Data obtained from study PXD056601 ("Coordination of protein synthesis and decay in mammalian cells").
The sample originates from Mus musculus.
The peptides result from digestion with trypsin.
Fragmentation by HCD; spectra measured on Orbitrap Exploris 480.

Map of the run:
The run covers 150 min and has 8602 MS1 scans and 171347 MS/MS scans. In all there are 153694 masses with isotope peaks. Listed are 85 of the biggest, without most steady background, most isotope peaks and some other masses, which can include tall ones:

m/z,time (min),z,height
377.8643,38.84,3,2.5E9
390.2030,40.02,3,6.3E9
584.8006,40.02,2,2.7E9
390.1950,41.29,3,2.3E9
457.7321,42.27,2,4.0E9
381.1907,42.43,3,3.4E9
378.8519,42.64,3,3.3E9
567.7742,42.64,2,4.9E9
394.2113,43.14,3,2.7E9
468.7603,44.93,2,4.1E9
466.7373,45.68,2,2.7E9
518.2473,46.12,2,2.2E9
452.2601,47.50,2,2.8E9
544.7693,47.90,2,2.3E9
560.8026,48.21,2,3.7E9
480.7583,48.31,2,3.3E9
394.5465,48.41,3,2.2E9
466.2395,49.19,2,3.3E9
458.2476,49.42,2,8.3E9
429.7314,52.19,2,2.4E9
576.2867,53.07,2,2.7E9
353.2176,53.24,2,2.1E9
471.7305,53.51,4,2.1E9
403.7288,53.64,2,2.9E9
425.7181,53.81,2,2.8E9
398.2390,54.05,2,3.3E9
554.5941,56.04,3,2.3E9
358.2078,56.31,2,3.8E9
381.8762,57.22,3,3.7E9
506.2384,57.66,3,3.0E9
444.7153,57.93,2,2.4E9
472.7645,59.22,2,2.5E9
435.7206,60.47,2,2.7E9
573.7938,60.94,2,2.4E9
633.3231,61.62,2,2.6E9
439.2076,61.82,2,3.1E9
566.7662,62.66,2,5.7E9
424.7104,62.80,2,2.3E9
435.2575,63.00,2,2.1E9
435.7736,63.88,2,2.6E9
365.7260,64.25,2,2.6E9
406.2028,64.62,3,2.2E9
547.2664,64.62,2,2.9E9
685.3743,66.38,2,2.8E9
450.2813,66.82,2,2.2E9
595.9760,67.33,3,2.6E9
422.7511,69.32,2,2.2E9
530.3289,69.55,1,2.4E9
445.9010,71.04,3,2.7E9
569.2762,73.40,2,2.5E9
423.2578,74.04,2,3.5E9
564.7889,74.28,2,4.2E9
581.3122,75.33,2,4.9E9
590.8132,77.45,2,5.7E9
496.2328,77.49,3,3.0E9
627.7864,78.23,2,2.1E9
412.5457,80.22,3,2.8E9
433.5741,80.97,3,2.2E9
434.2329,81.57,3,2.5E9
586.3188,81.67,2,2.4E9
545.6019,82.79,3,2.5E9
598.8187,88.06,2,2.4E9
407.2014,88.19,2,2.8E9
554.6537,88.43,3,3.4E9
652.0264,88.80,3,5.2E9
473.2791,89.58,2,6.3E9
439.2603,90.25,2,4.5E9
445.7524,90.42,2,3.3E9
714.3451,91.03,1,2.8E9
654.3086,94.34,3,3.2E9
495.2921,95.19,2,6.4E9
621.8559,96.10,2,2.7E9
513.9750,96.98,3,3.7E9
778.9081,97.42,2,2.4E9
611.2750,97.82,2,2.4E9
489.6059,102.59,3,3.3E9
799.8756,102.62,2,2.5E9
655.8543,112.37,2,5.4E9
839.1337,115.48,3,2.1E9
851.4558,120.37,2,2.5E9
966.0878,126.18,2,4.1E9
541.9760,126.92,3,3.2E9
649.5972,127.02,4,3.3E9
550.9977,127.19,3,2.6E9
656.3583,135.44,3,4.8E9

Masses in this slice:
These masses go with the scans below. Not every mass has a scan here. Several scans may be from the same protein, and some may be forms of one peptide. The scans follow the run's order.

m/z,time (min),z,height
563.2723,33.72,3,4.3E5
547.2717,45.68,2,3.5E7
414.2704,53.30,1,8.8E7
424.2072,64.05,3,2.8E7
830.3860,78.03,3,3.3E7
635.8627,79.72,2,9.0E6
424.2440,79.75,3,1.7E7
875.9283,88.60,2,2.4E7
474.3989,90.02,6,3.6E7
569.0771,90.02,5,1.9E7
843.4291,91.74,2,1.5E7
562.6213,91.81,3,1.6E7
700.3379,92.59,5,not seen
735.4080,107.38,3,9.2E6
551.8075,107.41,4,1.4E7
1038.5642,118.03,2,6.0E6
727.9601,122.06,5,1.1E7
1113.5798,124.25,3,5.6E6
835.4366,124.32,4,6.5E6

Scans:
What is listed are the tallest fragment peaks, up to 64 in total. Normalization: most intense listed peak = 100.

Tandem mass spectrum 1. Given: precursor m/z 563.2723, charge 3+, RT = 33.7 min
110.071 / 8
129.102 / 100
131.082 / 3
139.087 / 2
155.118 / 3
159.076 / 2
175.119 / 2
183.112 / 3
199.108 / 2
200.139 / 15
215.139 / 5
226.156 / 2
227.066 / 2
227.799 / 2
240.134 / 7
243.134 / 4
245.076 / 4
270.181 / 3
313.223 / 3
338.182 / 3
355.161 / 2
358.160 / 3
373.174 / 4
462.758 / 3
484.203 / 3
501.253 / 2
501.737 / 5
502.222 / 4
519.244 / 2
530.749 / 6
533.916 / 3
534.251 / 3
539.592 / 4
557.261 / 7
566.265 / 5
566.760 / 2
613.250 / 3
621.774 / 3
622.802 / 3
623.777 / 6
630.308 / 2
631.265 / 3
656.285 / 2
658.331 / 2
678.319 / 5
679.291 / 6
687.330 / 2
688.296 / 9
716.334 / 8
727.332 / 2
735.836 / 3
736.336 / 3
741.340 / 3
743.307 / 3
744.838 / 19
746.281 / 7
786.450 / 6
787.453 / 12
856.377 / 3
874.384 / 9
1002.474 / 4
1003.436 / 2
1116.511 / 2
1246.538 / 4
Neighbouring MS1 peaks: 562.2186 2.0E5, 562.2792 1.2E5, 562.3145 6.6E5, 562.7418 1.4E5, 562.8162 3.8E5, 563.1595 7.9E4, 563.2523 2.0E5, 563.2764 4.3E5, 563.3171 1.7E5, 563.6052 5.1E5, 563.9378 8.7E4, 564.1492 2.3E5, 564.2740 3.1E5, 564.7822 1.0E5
Leading candidate: AKLEVSSSC[Carbamidomethyl]GPQC[Carbamidomethyl]HK (low)
Peak identities:
ion	m/z
y(11)	1246.538
y(11)++	623.777
y(12)++	688.296
y(13)++	744.838
y(14)+++	539.592
b(2)	200.139
b(3)	313.223
b(12)++	622.802
y(1)-H2O	129.102
y(6)-NH3++	355.161
y(12)-H2O++	679.291
y(13)-H2O++	735.836
y(13)-NH3++	736.336
b(2)-NH3	183.112
b(10)-NH3	1002.474
b(10)-NH3++	501.737
prec-H2O+++	557.261
Imm-H	110.071

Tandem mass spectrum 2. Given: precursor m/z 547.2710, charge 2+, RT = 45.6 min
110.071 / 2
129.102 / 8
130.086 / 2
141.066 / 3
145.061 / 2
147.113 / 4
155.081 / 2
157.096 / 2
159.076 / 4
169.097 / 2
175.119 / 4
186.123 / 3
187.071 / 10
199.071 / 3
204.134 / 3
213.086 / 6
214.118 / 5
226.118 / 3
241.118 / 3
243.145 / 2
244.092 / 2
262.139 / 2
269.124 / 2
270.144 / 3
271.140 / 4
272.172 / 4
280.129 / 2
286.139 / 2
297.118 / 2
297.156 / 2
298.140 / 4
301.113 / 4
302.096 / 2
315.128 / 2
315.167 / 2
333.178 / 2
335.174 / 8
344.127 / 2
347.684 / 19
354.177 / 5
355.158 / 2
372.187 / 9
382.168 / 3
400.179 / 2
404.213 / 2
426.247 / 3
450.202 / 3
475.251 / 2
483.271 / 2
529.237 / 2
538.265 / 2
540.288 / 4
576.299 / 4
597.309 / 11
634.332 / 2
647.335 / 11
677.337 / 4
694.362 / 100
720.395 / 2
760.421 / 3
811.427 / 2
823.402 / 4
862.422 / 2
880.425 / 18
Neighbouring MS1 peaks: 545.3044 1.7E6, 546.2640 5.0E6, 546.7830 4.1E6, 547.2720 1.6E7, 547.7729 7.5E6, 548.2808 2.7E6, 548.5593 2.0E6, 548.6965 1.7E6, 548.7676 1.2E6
Leading candidate: GGVGEPGGGPGPR (very high)
Peak identities:
ion	m/z
y(1)	175.119
y(2)	272.172
y(4)	426.247
y(5)	483.271
y(6)	540.288
y(7)	597.309
y(8)	694.362
y(8)++	347.684
y(9)	823.402
y(10)	880.425
b(3)	214.118
b(4)	271.140
b(5)	400.179
y(8)-NH3	677.337
y(10)-H2O	862.422
b(5)-H2O	382.168
a(3)	186.123
a(4)	243.145
a(5)	372.187
prec-H2O++	538.265
GV-CO internal	129.102
PG internal	155.081
GV internal	157.096
GE-CO internal	159.076
GE internal	187.071
PGGG internal	269.124
VGE internal	286.139

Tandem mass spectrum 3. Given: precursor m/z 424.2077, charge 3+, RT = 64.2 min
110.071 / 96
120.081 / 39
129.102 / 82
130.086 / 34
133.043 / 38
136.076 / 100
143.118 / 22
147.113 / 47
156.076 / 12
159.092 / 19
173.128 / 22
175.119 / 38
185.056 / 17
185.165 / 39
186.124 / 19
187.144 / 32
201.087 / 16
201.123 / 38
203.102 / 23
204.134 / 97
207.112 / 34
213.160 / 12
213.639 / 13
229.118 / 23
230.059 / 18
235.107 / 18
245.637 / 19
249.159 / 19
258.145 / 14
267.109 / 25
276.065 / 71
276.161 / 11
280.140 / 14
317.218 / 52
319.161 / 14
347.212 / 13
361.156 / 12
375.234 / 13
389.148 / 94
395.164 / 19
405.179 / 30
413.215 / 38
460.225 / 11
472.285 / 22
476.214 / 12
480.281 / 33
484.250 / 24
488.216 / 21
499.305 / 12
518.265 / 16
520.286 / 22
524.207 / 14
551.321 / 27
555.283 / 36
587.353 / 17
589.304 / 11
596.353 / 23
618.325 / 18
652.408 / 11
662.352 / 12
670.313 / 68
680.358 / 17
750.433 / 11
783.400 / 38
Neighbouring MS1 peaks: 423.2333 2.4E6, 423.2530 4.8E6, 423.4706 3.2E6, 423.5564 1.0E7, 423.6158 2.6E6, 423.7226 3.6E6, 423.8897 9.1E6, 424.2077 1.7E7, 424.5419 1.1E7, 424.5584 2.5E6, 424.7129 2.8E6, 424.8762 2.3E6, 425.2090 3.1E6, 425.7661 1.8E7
Leading candidate: C[Carbamidomethyl]DLVLDAAHEK (very high)
Peak identities:
ion	m/z
y(1)	147.113
y(3)	413.215
y(3)++	207.112
y(4)	484.250
y(5)	555.283
y(6)	670.313
y(7)	783.400
b(2)	276.065
b(3)	389.148
b(4)	488.216
y(1)-H2O	129.102
y(1)-NH3	130.086
y(2)-H2O	258.145
a(1)	133.043
a(3)	361.156
a(4)	460.225
AAH internal	280.140
DAAH internal	395.164
Imm-H	110.071
Looks chimeric with: M[Oxidation]KEIAEAYLGK, charge 3, m/z 423.56; its peaks: y(2) 204.134, y(3) 317.218, b(3) 405.179, y(4) 480.281, b(4) 518.265, y(5) 551.321, b(5) 589.304, y(6) 680.358

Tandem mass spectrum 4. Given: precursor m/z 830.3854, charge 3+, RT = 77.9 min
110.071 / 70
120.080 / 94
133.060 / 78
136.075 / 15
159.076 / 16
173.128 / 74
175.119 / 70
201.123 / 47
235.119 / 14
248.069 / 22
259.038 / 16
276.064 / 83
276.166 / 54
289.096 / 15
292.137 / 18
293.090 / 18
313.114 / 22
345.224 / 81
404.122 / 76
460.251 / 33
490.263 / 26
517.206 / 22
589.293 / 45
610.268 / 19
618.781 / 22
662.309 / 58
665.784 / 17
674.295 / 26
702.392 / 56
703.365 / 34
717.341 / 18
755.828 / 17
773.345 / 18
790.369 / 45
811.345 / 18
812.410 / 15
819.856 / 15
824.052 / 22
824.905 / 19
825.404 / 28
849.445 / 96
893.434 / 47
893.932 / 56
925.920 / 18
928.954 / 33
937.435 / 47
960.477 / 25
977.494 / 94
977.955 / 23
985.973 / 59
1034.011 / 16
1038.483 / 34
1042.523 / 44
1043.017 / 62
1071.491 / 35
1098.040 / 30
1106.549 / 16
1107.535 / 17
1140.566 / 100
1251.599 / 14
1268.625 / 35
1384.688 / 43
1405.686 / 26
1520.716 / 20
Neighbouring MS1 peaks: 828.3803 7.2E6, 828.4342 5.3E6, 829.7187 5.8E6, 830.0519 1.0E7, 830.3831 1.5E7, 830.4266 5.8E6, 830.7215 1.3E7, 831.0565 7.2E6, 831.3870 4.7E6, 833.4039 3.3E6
Leading candidate: SLFPGHPHSAYEQTFQGDESVR (high)
Peak identities:
ion	m/z
y(1)	175.119
y(4)	490.263
y(6)	662.309
y(7)	790.369
y(8)	937.435
y(9)	1038.483
y(16)++	925.920
y(19)++	1071.491
b(2)	201.123
b(9)	960.477
y(7)-NH3	773.345
a(2)	173.128
Imm-H	110.071
Imm-F	120.080
Imm-Y	136.075
Looks chimeric with: DC[Carbamidomethyl]QLNAHKDHQYQFLEDAVR, charge 3, m/z 829.72; its peaks: b(2) 276.064, y(3) 345.224, b(3) 404.122, y(4) 460.251, b(4) 517.206, y(5) 589.293, y(7) 849.445, y(9) 1140.566, y(10) 1268.625, y(11) 1405.686, y(12) 1520.716

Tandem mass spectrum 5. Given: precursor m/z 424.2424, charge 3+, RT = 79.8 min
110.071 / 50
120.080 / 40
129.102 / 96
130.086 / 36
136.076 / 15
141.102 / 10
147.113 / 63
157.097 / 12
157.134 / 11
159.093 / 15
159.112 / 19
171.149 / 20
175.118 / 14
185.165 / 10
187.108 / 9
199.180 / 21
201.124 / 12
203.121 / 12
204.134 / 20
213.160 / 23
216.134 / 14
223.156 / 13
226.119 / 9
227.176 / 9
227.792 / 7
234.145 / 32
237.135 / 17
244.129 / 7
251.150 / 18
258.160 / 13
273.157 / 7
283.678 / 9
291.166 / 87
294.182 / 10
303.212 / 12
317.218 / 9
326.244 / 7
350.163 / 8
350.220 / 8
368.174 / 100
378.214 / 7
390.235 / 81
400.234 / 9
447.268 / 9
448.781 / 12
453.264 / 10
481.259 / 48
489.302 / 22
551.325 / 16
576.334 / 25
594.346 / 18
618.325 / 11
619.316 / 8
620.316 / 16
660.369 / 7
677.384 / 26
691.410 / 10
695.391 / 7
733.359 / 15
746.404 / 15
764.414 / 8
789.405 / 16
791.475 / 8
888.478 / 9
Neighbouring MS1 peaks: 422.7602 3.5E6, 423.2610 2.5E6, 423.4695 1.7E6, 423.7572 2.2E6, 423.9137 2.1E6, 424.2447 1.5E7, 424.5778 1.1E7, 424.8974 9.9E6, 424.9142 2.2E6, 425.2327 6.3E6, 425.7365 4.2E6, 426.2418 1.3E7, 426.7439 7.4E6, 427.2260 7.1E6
Leading candidate: MVHILTSVVGSK (very high)
Peak identities:
ion	m/z
y(1)	147.113
y(2)	234.145
y(3)	291.166
y(4)	390.235
y(5)	489.302
y(6)	576.334
y(7)	677.384
b(3)	368.174
b(4)	481.259
b(5)	594.346
b(6)	695.391
y(1)-H2O	129.102
y(1)-NH3	130.086
y(2)-H2O	216.134
y(3)-H2O	273.157
y(4)-NH3++	187.108
b(3)-H2O	350.163
b(7)-H2O	764.414
a(2)	203.121
a(4)	453.264
VG internal	157.097
IL-CO internal	199.180
HI-CO internal	223.156
VGS-H2O internal	226.119
IL internal	227.176
VH internal	237.135
VGS internal	244.129
HI internal	251.150
VHI internal	350.220
Imm-H	110.071

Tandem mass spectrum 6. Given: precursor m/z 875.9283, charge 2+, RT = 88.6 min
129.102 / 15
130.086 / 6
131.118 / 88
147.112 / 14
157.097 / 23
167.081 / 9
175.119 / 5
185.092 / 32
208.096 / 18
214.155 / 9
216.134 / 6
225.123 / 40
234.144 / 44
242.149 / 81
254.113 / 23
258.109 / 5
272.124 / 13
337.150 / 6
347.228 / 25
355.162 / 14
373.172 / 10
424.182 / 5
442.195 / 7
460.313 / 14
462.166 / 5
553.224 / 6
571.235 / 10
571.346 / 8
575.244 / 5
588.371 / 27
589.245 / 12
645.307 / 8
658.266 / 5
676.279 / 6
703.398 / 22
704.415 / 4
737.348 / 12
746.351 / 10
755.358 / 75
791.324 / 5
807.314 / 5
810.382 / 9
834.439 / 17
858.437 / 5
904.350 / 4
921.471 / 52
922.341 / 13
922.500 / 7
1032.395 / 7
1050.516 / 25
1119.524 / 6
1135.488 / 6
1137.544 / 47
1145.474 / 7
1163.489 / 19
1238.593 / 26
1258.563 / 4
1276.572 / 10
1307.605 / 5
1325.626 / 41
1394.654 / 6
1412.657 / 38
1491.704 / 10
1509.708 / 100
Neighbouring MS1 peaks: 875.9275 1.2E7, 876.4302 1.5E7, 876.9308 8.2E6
Leading candidate: LQPSSTSESMDQLLSK (very high)
Peak identities:
ion	m/z
y(1)	147.112
y(2)	234.144
y(3)	347.228
y(4)	460.313
y(5)	588.371
y(6)	703.398
y(7)	834.439
y(8)	921.471
y(9)	1050.516
y(10)	1137.544
y(11)	1238.593
y(12)	1325.626
y(13)	1412.657
y(14)	1509.708
y(14)++	755.358
b(2)	242.149
b(11)	1163.489
y(1)-H2O	129.102
y(1)-NH3	130.086
y(2)-H2O	216.134
y(5)-NH3	571.346
y(10)-H2O	1119.524
y(12)-H2O	1307.605
y(13)-H2O	1394.654
y(14)-H2O	1491.704
y(14)-H2O++	746.351
y(15)-H2O++	810.382
b(2)-NH3	225.123
b(11)-H2O	1145.474
a(2)	214.155
a(11)	1135.488
PS-CO internal	157.097
PS-H2O internal	167.081
PS internal	185.092
PSS-H2O internal	254.113
PSS internal	272.124
PSST internal	373.172
SMDQ internal	462.166
PSSTSE internal	589.245

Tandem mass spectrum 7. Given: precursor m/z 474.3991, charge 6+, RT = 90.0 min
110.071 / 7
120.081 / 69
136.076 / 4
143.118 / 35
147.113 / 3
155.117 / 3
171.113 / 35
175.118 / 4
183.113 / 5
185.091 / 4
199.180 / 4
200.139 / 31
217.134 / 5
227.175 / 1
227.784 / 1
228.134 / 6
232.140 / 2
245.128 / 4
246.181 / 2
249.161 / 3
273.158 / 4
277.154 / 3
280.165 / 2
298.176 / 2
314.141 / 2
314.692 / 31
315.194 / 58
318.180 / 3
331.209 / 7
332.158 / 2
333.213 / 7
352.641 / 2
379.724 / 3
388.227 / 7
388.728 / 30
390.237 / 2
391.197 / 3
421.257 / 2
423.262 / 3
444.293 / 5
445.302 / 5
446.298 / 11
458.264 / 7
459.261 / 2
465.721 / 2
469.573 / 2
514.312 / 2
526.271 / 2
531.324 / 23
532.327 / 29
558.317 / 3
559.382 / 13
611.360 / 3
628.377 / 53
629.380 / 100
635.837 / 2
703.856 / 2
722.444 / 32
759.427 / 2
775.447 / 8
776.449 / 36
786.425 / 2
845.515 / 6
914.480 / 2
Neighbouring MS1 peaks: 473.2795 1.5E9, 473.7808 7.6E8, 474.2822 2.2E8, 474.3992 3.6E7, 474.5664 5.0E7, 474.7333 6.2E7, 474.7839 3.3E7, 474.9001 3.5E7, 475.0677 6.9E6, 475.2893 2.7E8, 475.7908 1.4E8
Leading candidate: LIGHHGAEDATDAFHAFHQDLHFVR (high)
Peak identities:
ion	m/z
y(1)	175.118
y(6)	786.425
y(7)	914.480
y(8)++	526.271
y(11)++	703.856
y(11)+++	469.573
b(2)	227.175
b(4)	421.257
b(5)	558.317
b(9)++	465.721
a(2)	199.180
Imm-H	110.071
Imm-F	120.081
Looks chimeric with: NLYIISVK, charge 2, m/z 475.29; its peaks: y(1) 147.113, b(2) 228.134, y(2) 246.181, y(3) 333.213, b(3) 391.197, y(4) 446.298, y(5) 559.382, y(6) 722.444

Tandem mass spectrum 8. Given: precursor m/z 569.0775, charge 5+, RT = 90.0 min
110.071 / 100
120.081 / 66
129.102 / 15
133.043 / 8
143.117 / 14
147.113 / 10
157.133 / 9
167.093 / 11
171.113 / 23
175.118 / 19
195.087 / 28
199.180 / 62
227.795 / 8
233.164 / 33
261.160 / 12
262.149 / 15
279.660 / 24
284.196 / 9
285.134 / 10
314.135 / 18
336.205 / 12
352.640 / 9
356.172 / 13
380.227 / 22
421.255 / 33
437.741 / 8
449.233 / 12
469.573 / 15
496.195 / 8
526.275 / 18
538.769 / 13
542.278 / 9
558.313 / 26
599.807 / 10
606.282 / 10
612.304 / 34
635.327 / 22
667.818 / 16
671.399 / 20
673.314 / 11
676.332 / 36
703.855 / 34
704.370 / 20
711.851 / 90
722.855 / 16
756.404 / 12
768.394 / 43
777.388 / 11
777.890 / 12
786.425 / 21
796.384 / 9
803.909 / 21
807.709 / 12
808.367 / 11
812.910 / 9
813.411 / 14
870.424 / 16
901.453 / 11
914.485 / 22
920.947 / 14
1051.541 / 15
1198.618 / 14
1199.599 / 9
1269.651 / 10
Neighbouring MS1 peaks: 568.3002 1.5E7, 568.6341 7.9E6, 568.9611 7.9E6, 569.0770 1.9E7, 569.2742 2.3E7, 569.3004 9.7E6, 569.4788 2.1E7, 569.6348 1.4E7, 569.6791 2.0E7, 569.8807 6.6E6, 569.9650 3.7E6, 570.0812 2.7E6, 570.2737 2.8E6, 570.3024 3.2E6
The same neutral mass as scan 7, at another charge and at about the same time. The peaks in common include scan 7's b(4), b(5), y(1), y(6), y(7), y(8)++, y(11)++ and y(11)+++.
Leading candidate: LIGHHGAEDATDAFHAFHQDLHFVR (very high)
Peak identities:
ion	m/z
y(1)	175.118
y(5)	671.399
y(5)++	336.205
y(6)	786.425
y(7)	914.485
y(8)	1051.541
y(8)++	526.275
y(9)	1198.618
y(9)++	599.807
y(10)	1269.651
y(10)++	635.327
y(11)++	703.855
y(11)+++	469.573
y(12)++	777.388
y(13)++	812.910
y(13)+++	542.278
y(14)++	870.424
y(15)++	920.947
b(3)	284.196
b(4)	421.255
b(5)	558.313
b(5)++	279.660
b(22)+++	807.709
y(7)-NH3++	449.233
y(13)-H2O++	803.909
a(2)	199.180
IG-CO internal	143.117
GH-CO internal	167.093
IG internal	171.113
GH internal	195.087
FH internal	285.134
AFH internal	356.172
Imm-H	110.071
Imm-F	120.081
y(12)++ isotope	777.890
y(13)++ isotope	813.411

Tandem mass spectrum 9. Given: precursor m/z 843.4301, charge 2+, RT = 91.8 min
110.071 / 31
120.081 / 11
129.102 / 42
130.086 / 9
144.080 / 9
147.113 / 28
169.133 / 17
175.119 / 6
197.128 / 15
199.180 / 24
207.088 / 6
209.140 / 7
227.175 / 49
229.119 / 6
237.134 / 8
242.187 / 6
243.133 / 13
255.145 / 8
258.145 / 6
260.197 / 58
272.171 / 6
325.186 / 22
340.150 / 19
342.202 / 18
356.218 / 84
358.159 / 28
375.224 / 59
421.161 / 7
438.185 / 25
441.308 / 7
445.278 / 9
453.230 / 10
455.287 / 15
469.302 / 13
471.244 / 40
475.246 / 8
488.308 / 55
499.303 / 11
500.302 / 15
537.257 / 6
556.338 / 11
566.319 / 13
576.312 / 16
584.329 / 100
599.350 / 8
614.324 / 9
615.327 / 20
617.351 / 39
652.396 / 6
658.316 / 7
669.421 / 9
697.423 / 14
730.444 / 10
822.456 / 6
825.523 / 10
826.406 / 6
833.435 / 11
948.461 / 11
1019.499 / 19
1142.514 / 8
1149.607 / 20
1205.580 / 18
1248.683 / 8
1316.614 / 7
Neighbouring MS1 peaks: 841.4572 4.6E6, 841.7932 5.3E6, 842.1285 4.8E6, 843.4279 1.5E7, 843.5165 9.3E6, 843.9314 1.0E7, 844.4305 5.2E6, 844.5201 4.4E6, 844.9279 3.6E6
Leading candidate: WNHVAQQFVMGQLK (very high)
Peak identities:
ion	m/z
y(1)	147.113
y(2)	260.197
y(4)	445.278
y(5)	576.312
y(7)	822.456
y(10)	1149.607
y(11)	1248.683
b(3)	438.185
b(4)	537.257
y(1)-H2O	129.102
y(1)-NH3	130.086
y(2)-H2O	242.187
b(3)-NH3	421.161
Imm-H	110.071
Imm-F	120.081

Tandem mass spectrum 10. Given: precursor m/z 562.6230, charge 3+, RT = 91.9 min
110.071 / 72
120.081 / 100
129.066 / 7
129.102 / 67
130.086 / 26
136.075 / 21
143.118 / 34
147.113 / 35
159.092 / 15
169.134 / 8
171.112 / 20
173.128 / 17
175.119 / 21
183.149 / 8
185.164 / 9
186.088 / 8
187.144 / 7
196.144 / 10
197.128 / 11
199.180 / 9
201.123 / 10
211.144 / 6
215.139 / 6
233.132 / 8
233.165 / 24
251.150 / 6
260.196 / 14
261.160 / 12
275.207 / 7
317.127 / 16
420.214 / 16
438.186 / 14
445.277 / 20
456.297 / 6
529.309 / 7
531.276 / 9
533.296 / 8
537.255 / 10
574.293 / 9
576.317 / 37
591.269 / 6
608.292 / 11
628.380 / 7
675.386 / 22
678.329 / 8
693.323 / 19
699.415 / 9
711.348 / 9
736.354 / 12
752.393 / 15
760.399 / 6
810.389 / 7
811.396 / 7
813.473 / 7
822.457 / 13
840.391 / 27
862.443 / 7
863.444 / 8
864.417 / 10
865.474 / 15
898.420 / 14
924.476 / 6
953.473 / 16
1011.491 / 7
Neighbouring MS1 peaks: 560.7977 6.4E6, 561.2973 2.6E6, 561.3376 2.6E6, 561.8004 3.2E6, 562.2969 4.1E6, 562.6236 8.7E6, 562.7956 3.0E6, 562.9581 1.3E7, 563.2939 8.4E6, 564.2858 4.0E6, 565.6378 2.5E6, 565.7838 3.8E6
Same neutral mass as scan 9, at another charge and at about the same time. The peaks in common include that scan's b(3), b(4), y(1), y(2), y(4), y(5) and y(7).
Leading candidate: WNHVAQQFVMGQLK (very high)
Peak identities:
ion	m/z
y(1)	147.113
y(2)	260.196
y(4)	445.277
y(5)	576.317
y(6)	675.386
y(7)	822.457
b(3)	438.186
b(4)	537.255
b(5)	608.292
b(6)	736.354
b(7)	864.417
b(8)	1011.491
y(1)-H2O	129.102
y(1)-NH3	130.086
y(9)-NH3++	531.276
b(5)-NH3	591.269
GQ internal	186.088
MGQ internal	317.127
Imm-H	110.071
Imm-F	120.081
Imm-W	159.092
Looks chimeric with: AVIFC[Carbamidomethyl]LSADK, charge 2, m/z 562.30; its peaks: b(2) 171.112, y(5) 533.296, y(6) 693.323, y(7) 840.391, b(8) 862.443, y(8) 953.473

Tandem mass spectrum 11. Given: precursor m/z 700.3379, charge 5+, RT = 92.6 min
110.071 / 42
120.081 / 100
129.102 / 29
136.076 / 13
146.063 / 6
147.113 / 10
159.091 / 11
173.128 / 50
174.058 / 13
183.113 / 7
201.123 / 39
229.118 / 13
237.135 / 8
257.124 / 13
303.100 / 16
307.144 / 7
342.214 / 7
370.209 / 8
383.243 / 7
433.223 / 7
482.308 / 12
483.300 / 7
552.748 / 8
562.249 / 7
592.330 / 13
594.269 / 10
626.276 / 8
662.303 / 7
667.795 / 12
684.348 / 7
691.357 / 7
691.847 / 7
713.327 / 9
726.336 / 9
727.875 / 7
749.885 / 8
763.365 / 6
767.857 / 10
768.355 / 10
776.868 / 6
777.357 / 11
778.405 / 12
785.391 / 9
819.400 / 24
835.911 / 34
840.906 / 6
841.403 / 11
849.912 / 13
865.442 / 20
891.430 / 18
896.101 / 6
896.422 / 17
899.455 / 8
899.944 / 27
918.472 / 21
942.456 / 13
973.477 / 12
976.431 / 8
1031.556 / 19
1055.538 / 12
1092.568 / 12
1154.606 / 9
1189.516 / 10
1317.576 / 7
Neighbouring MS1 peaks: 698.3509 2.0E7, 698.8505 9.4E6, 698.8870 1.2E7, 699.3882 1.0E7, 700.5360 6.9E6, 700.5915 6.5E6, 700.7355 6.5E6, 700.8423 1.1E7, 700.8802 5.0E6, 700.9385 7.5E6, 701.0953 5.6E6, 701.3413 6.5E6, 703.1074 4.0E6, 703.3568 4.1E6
Leading candidate: SLFPGHPHSAYEQTFQGDESVRIDAMDVHVK (high)
Peak identities:
ion	m/z
y(1)	147.113
y(3)	383.243
y(4)	482.308
y(13)++	749.885
y(15)++	835.911
y(16)++	899.944
y(17)++	973.477
b(2)	201.123
b(12)++	662.303
b(13)++	726.336
b(14)++	776.868
y(1)-H2O	129.102
y(8)-H2O	896.422
y(16)-NH3++	891.430
b(2)-H2O	183.113
b(9)-H2O	942.456
b(14)-H2O++	767.857
b(14)-NH3++	768.355
b(15)-H2O++	841.403
a(2)	173.128
ID internal	229.118
VH internal	237.135
Imm-H	110.071
Imm-F	120.081
Imm-Y	136.076

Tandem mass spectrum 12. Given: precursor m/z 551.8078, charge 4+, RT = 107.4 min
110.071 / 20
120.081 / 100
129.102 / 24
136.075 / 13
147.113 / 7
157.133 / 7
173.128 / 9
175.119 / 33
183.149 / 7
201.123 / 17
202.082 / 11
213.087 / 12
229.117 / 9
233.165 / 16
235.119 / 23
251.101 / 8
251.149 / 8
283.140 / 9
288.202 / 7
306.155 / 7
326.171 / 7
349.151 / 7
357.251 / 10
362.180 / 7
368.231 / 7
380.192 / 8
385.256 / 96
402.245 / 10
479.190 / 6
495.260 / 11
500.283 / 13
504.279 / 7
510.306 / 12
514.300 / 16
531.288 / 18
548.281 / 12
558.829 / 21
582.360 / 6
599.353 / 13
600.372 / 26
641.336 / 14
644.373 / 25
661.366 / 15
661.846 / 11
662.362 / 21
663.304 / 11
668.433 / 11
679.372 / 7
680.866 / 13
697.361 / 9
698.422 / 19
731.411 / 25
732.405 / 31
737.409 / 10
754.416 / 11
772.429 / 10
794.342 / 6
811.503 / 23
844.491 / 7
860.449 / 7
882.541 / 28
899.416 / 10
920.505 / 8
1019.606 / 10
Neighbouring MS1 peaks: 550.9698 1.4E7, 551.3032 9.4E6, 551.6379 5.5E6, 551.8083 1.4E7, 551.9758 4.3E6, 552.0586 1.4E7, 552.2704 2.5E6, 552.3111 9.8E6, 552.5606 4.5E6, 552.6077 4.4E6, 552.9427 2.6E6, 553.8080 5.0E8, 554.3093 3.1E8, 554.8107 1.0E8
Leading candidate: KTLISGMIDEPHAIVVDPLR (very high)
Peak identities:
ion	m/z
y(1)	175.119
y(2)	288.202
y(3)	385.256
y(4)	500.283
y(5)	599.353
y(6)	698.422
y(7)	811.503
y(8)	882.541
y(9)	1019.606
y(9)++	510.306
y(10)++	558.829
y(12)++	680.866
y(13)++	737.409
b(6)	600.372
b(7)	731.411
b(8)	844.491
b(12)++	661.846
b(13)++	697.361
y(3)-NH3	368.231
b(6)-H2O	582.360
IS-CO internal	173.128
IS internal	201.123
DP internal	213.087
ID internal	229.117
PH internal	235.119
PHA internal	306.155
DPL internal	326.171
DEPH internal	479.190
Imm-H	110.071

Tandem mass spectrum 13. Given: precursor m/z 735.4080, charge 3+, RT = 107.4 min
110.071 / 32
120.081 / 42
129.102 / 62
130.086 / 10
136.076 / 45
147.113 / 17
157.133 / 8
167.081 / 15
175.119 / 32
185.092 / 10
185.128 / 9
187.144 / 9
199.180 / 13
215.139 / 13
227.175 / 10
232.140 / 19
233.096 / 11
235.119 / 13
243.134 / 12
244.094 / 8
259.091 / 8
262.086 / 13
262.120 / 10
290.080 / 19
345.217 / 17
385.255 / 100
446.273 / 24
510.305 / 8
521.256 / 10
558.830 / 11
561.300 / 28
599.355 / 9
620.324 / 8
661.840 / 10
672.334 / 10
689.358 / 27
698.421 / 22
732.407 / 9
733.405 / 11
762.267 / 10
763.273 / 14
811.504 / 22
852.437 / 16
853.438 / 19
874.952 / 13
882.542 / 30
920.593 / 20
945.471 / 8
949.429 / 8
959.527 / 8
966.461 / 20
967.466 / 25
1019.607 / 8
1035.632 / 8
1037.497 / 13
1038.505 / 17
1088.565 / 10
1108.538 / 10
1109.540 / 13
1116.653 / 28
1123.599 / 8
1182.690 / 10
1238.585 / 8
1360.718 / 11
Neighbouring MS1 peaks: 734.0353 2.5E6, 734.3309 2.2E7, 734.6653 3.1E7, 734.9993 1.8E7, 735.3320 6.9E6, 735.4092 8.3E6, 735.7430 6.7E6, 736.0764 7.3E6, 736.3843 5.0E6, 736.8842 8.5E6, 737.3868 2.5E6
The same neutral mass as scan 12, in a different charge state and at about the same time. The peaks in common include that scan's y(3), y(5), y(6), y(7), y(8), y(9), y(9)++ and y(10)++.
Leading candidate: KTLISGMIDEPHAIVVDPLR (very high)
Peak identities:
ion	m/z
y(1)	175.119
y(3)	385.255
y(5)	599.355
y(6)	698.421
y(7)	811.504
y(8)	882.542
y(9)	1019.607
y(9)++	510.305
y(10)	1116.653
y(10)++	558.830
y(12)	1360.718
y(16)++	874.952
b(9)	959.527
b(10)	1088.565
b(12)++	661.840
Imm-H	110.071
Looks chimeric with: EMEENFALEAANYQDTIGR, charge 3, m/z 734.33; its peaks: y(2) 232.140, y(4) 446.273, y(5) 561.300, y(6) 689.358, y(8) 966.461, y(9) 1037.497, y(10) 1108.538

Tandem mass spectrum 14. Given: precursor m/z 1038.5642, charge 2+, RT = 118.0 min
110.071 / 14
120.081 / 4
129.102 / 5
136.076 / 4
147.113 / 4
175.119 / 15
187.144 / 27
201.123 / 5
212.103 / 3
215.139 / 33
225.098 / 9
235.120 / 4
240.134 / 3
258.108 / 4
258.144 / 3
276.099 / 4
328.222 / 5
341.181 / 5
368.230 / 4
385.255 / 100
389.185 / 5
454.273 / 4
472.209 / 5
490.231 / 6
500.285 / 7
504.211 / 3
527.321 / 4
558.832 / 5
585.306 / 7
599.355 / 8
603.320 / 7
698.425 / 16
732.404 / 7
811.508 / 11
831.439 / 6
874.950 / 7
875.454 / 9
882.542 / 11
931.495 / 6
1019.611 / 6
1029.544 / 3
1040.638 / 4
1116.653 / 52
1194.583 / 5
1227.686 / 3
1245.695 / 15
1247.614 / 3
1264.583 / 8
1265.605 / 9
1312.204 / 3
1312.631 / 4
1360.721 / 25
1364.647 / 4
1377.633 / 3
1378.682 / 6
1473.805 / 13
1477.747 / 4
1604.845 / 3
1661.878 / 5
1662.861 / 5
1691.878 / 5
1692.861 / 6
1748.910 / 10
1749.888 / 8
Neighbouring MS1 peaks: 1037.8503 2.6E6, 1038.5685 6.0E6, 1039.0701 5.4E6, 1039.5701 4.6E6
Relative to scan 12, this peptide measures about 128.09 Da lighter. Recurring here: scan 12's y(3), y(4), y(5), y(6), y(7), y(8), y(9) and y(10)++. Shifted by that mass: that scan's b(7) to 603.320 (b(6) here).
Leading candidate: TLISGMIDEPHAIVVDPLR (very high)
Peak identities:
ion	m/z
y(1)	175.119
y(3)	385.255
y(4)	500.285
y(5)	599.355
y(6)	698.425
y(7)	811.508
y(8)	882.542
y(9)	1019.611
y(10)	1116.653
y(10)++	558.832
y(11)	1245.695
y(12)	1360.721
y(13)	1473.805
y(14)	1604.845
y(15)	1661.878
y(16)	1748.910
y(16)++	874.950
y(17)++	931.495
b(2)	215.139
b(3)	328.222
b(6)	603.320
b(8)	831.439
b(11)	1194.583
b(12)	1265.605
b(13)	1378.682
b(14)	1477.747
b(16)	1691.878
y(3)-NH3	368.230
y(11)-H2O	1227.686
b(5)-H2O	454.273
b(6)-H2O	585.306
b(12)-H2O	1247.614
a(2)	187.144
prec-H2O++	1029.544
IS internal	201.123
PH internal	235.120
ISG-H2O internal	240.134
ISG internal	258.144
SGM internal	276.099
ISGM internal	389.185
Imm-H	110.071
y(16)++ isotope	875.454

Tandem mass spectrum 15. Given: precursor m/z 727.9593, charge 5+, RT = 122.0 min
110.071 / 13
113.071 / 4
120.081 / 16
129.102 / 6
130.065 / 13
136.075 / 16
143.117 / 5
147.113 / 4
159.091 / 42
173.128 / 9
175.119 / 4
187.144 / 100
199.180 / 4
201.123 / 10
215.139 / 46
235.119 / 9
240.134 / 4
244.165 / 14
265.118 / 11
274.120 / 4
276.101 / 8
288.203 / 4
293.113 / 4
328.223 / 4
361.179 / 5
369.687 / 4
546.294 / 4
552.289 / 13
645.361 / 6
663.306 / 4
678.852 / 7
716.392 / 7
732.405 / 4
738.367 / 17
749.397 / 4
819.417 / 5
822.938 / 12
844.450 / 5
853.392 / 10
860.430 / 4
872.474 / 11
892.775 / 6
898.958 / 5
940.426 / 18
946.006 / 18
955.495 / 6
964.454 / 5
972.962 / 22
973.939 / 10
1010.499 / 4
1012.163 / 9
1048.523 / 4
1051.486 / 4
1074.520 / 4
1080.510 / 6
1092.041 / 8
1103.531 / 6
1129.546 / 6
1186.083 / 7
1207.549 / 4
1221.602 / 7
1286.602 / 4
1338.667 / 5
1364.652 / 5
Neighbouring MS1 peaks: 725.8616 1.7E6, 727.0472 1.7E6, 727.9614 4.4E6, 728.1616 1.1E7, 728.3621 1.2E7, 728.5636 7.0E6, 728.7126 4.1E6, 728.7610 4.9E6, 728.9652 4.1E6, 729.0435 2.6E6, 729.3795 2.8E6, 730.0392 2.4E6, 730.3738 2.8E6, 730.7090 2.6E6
Relative to scan 14, this peptide measures about 1559.65 Da heavier. The peaks in common include that scan's b(2) and b(3). Shifted by that mass, divided by the ion's charge: scan 14's y(10)++ to 1338.667 (y(23)++ here).
Leading candidate: TLISGMIDEPHAIVVDPLRGTMYWSDWGNHPK (very high)
Peak identities:
ion	m/z
y(1)	147.113
y(2)	244.165
y(5)	552.289
y(6)	738.367
y(6)++	369.687
y(7)	853.392
y(8)	940.426
y(16)++	972.962
y(19)++	1129.546
y(20)++	1186.083
y(21)++	1221.602
y(22)+++	860.430
y(23)++	1338.667
y(23)+++	892.775
y(28)+++	1074.520
y(29)+++	1103.531
b(2)	215.139
b(3)	328.223
y(1)-H2O	129.102
y(16)-NH3++	964.454
a(2)	187.144
IS-CO internal	173.128
IS internal	201.123
PH internal	235.119
WS internal	274.120
SGM internal	276.101
Imm-H	110.071
Imm-Y	136.075
Imm-W	159.091

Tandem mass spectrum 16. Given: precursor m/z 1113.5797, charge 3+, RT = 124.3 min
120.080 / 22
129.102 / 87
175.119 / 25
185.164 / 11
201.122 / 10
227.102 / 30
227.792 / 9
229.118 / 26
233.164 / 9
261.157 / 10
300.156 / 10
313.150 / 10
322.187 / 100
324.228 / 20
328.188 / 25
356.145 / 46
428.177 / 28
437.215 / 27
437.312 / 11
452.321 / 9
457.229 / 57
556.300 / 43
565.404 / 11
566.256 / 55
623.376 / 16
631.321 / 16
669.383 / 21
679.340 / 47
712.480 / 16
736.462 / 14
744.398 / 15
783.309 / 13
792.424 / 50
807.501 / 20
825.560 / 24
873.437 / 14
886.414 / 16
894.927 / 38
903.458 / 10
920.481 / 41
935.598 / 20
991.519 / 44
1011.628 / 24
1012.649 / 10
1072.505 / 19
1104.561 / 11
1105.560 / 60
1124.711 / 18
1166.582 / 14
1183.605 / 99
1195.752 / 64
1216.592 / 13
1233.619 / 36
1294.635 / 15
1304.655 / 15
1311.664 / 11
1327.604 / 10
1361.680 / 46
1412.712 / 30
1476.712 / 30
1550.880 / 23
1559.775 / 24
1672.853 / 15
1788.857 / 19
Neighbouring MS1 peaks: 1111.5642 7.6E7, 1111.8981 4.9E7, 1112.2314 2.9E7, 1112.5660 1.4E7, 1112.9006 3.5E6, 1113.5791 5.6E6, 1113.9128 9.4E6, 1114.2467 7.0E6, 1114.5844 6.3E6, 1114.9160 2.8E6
Leading candidate: FLKPLLIGELAPEEPSQDGAQNAQLIEDFR (very high)
Peak identities:
ion	m/z
y(1)	175.119
y(2)	322.187
y(3)	437.215
y(4)	566.256
y(5)	679.340
y(6)	792.424
y(7)	920.481
y(8)	991.519
y(9)	1105.560
y(10)	1233.619
y(11)	1304.655
y(12)	1361.680
y(13)	1476.712
y(16)	1788.857
y(16)++	894.927
y(19)++	1072.505
b(2)	261.157
b(6)	712.480
b(7)	825.560
b(9)	1011.628
b(10)	1124.711
b(11)	1195.752
b(14)	1550.880
y(7)-NH3	903.458
y(10)-NH3	1216.592
y(16)-NH3++	886.414
a(2)	233.164
PE internal	227.102
IGE internal	300.156
PSQ internal	313.150
PLL internal	324.228
PEE internal	356.145
PSQD internal	428.177
PLLI internal	437.312
LKPL internal	452.321
PLLIGE internal	623.376
Imm-F	120.080

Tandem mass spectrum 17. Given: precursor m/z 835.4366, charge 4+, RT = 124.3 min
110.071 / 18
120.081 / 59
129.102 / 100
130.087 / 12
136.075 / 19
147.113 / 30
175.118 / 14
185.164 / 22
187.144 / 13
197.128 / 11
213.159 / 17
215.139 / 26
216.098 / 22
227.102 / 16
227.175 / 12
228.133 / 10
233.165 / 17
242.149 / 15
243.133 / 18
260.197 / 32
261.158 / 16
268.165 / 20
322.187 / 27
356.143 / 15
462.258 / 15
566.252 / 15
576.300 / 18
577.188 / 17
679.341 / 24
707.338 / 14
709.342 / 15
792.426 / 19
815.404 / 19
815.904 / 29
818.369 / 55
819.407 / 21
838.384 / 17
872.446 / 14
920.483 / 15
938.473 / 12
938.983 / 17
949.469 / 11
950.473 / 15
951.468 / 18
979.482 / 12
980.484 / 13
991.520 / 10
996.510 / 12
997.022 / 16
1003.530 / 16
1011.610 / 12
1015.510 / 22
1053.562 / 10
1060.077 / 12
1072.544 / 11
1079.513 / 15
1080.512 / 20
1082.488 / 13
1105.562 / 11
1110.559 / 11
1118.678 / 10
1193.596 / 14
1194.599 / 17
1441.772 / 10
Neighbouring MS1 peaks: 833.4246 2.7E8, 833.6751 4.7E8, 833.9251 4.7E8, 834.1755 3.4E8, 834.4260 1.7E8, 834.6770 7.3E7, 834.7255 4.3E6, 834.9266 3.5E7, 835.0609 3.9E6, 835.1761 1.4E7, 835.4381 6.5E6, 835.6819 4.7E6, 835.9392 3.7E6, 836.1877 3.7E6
Same neutral mass as scan 16, in a different charge state and at about the same time. Recurring here: that scan's y(1), y(2), y(4), y(5), y(6), y(7), y(8) and y(9).
Leading candidate: FLKPLLIGELAPEEPSQDGAQNAQLIEDFR (high)
Peak identities:
ion	m/z
y(1)	175.118
y(2)	322.187
y(4)	566.252
y(5)	679.341
y(6)	792.426
y(7)	920.483
y(8)	991.520
y(9)	1105.562
b(2)	261.158
b(9)	1011.610
b(20)++	1053.562
a(2)	233.165
PEE internal	356.143
Imm-F	120.081

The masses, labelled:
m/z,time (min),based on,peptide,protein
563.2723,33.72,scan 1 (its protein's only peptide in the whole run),AKLEVSSSC[Carbamidomethyl]GPQC[Carbamidomethyl]HK (uncertain),"Prss23, if the peptide is right (rests on one peptide)"
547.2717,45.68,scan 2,GGVGEPGGGPGPR,Fads3
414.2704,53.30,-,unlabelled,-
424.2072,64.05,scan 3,C[Carbamidomethyl]DLVLDAAHEK,Atxn2
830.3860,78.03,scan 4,SLFPGHPHSAYEQTFQGDESVR,Lrp1
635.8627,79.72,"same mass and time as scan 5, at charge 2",MVHILTSVVGSK,Atxn2
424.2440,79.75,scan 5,MVHILTSVVGSK,Atxn2
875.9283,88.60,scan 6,LQPSSTSESMDQLLSK,Atxn2
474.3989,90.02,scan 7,LIGHHGAEDATDAFHAFHQDLHFVR,Fads3
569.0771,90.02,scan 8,LIGHHGAEDATDAFHAFHQDLHFVR,Fads3
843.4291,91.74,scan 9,WNHVAQQFVMGQLK,Fads3
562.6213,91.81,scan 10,WNHVAQQFVMGQLK,Fads3
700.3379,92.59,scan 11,SLFPGHPHSAYEQTFQGDESVRIDAMDVHVK,Lrp1
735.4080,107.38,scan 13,KTLISGMIDEPHAIVVDPLR,Lrp1
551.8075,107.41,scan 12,KTLISGMIDEPHAIVVDPLR,Lrp1
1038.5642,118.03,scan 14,TLISGMIDEPHAIVVDPLR,Lrp1
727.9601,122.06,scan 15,TLISGMIDEPHAIVVDPLRGTMYWSDWGNHPK,Lrp1
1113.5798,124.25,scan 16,FLKPLLIGELAPEEPSQDGAQNAQLIEDFR,Fads3
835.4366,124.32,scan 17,FLKPLLIGELAPEEPSQDGAQNAQLIEDFR,Fads3

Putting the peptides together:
- Scans 2, 7, 8, 9, 10, 16 and 17: 4 peptides of Fatty acid desaturase 3 (Fads3, Q9JJE7). These scans cover residues 2-14, 65-89, 91-120 and 199-212 of its 449 residues.
- Scans 3, 5 and 6: 3 peptides of Ataxin-2 (Atxn2, O70305). These scans cover residues 238-249, 271-281 and 775-790 of its 1285 residues.
- Scans 4, 11, 12, 13, 14 and 15: 5 peptides of Prolow-density lipoprotein receptor-related protein 1 (Lrp1, Q91ZX7). These scans cover residues 3881-3911 and 3994-4026 of its 4545 residues.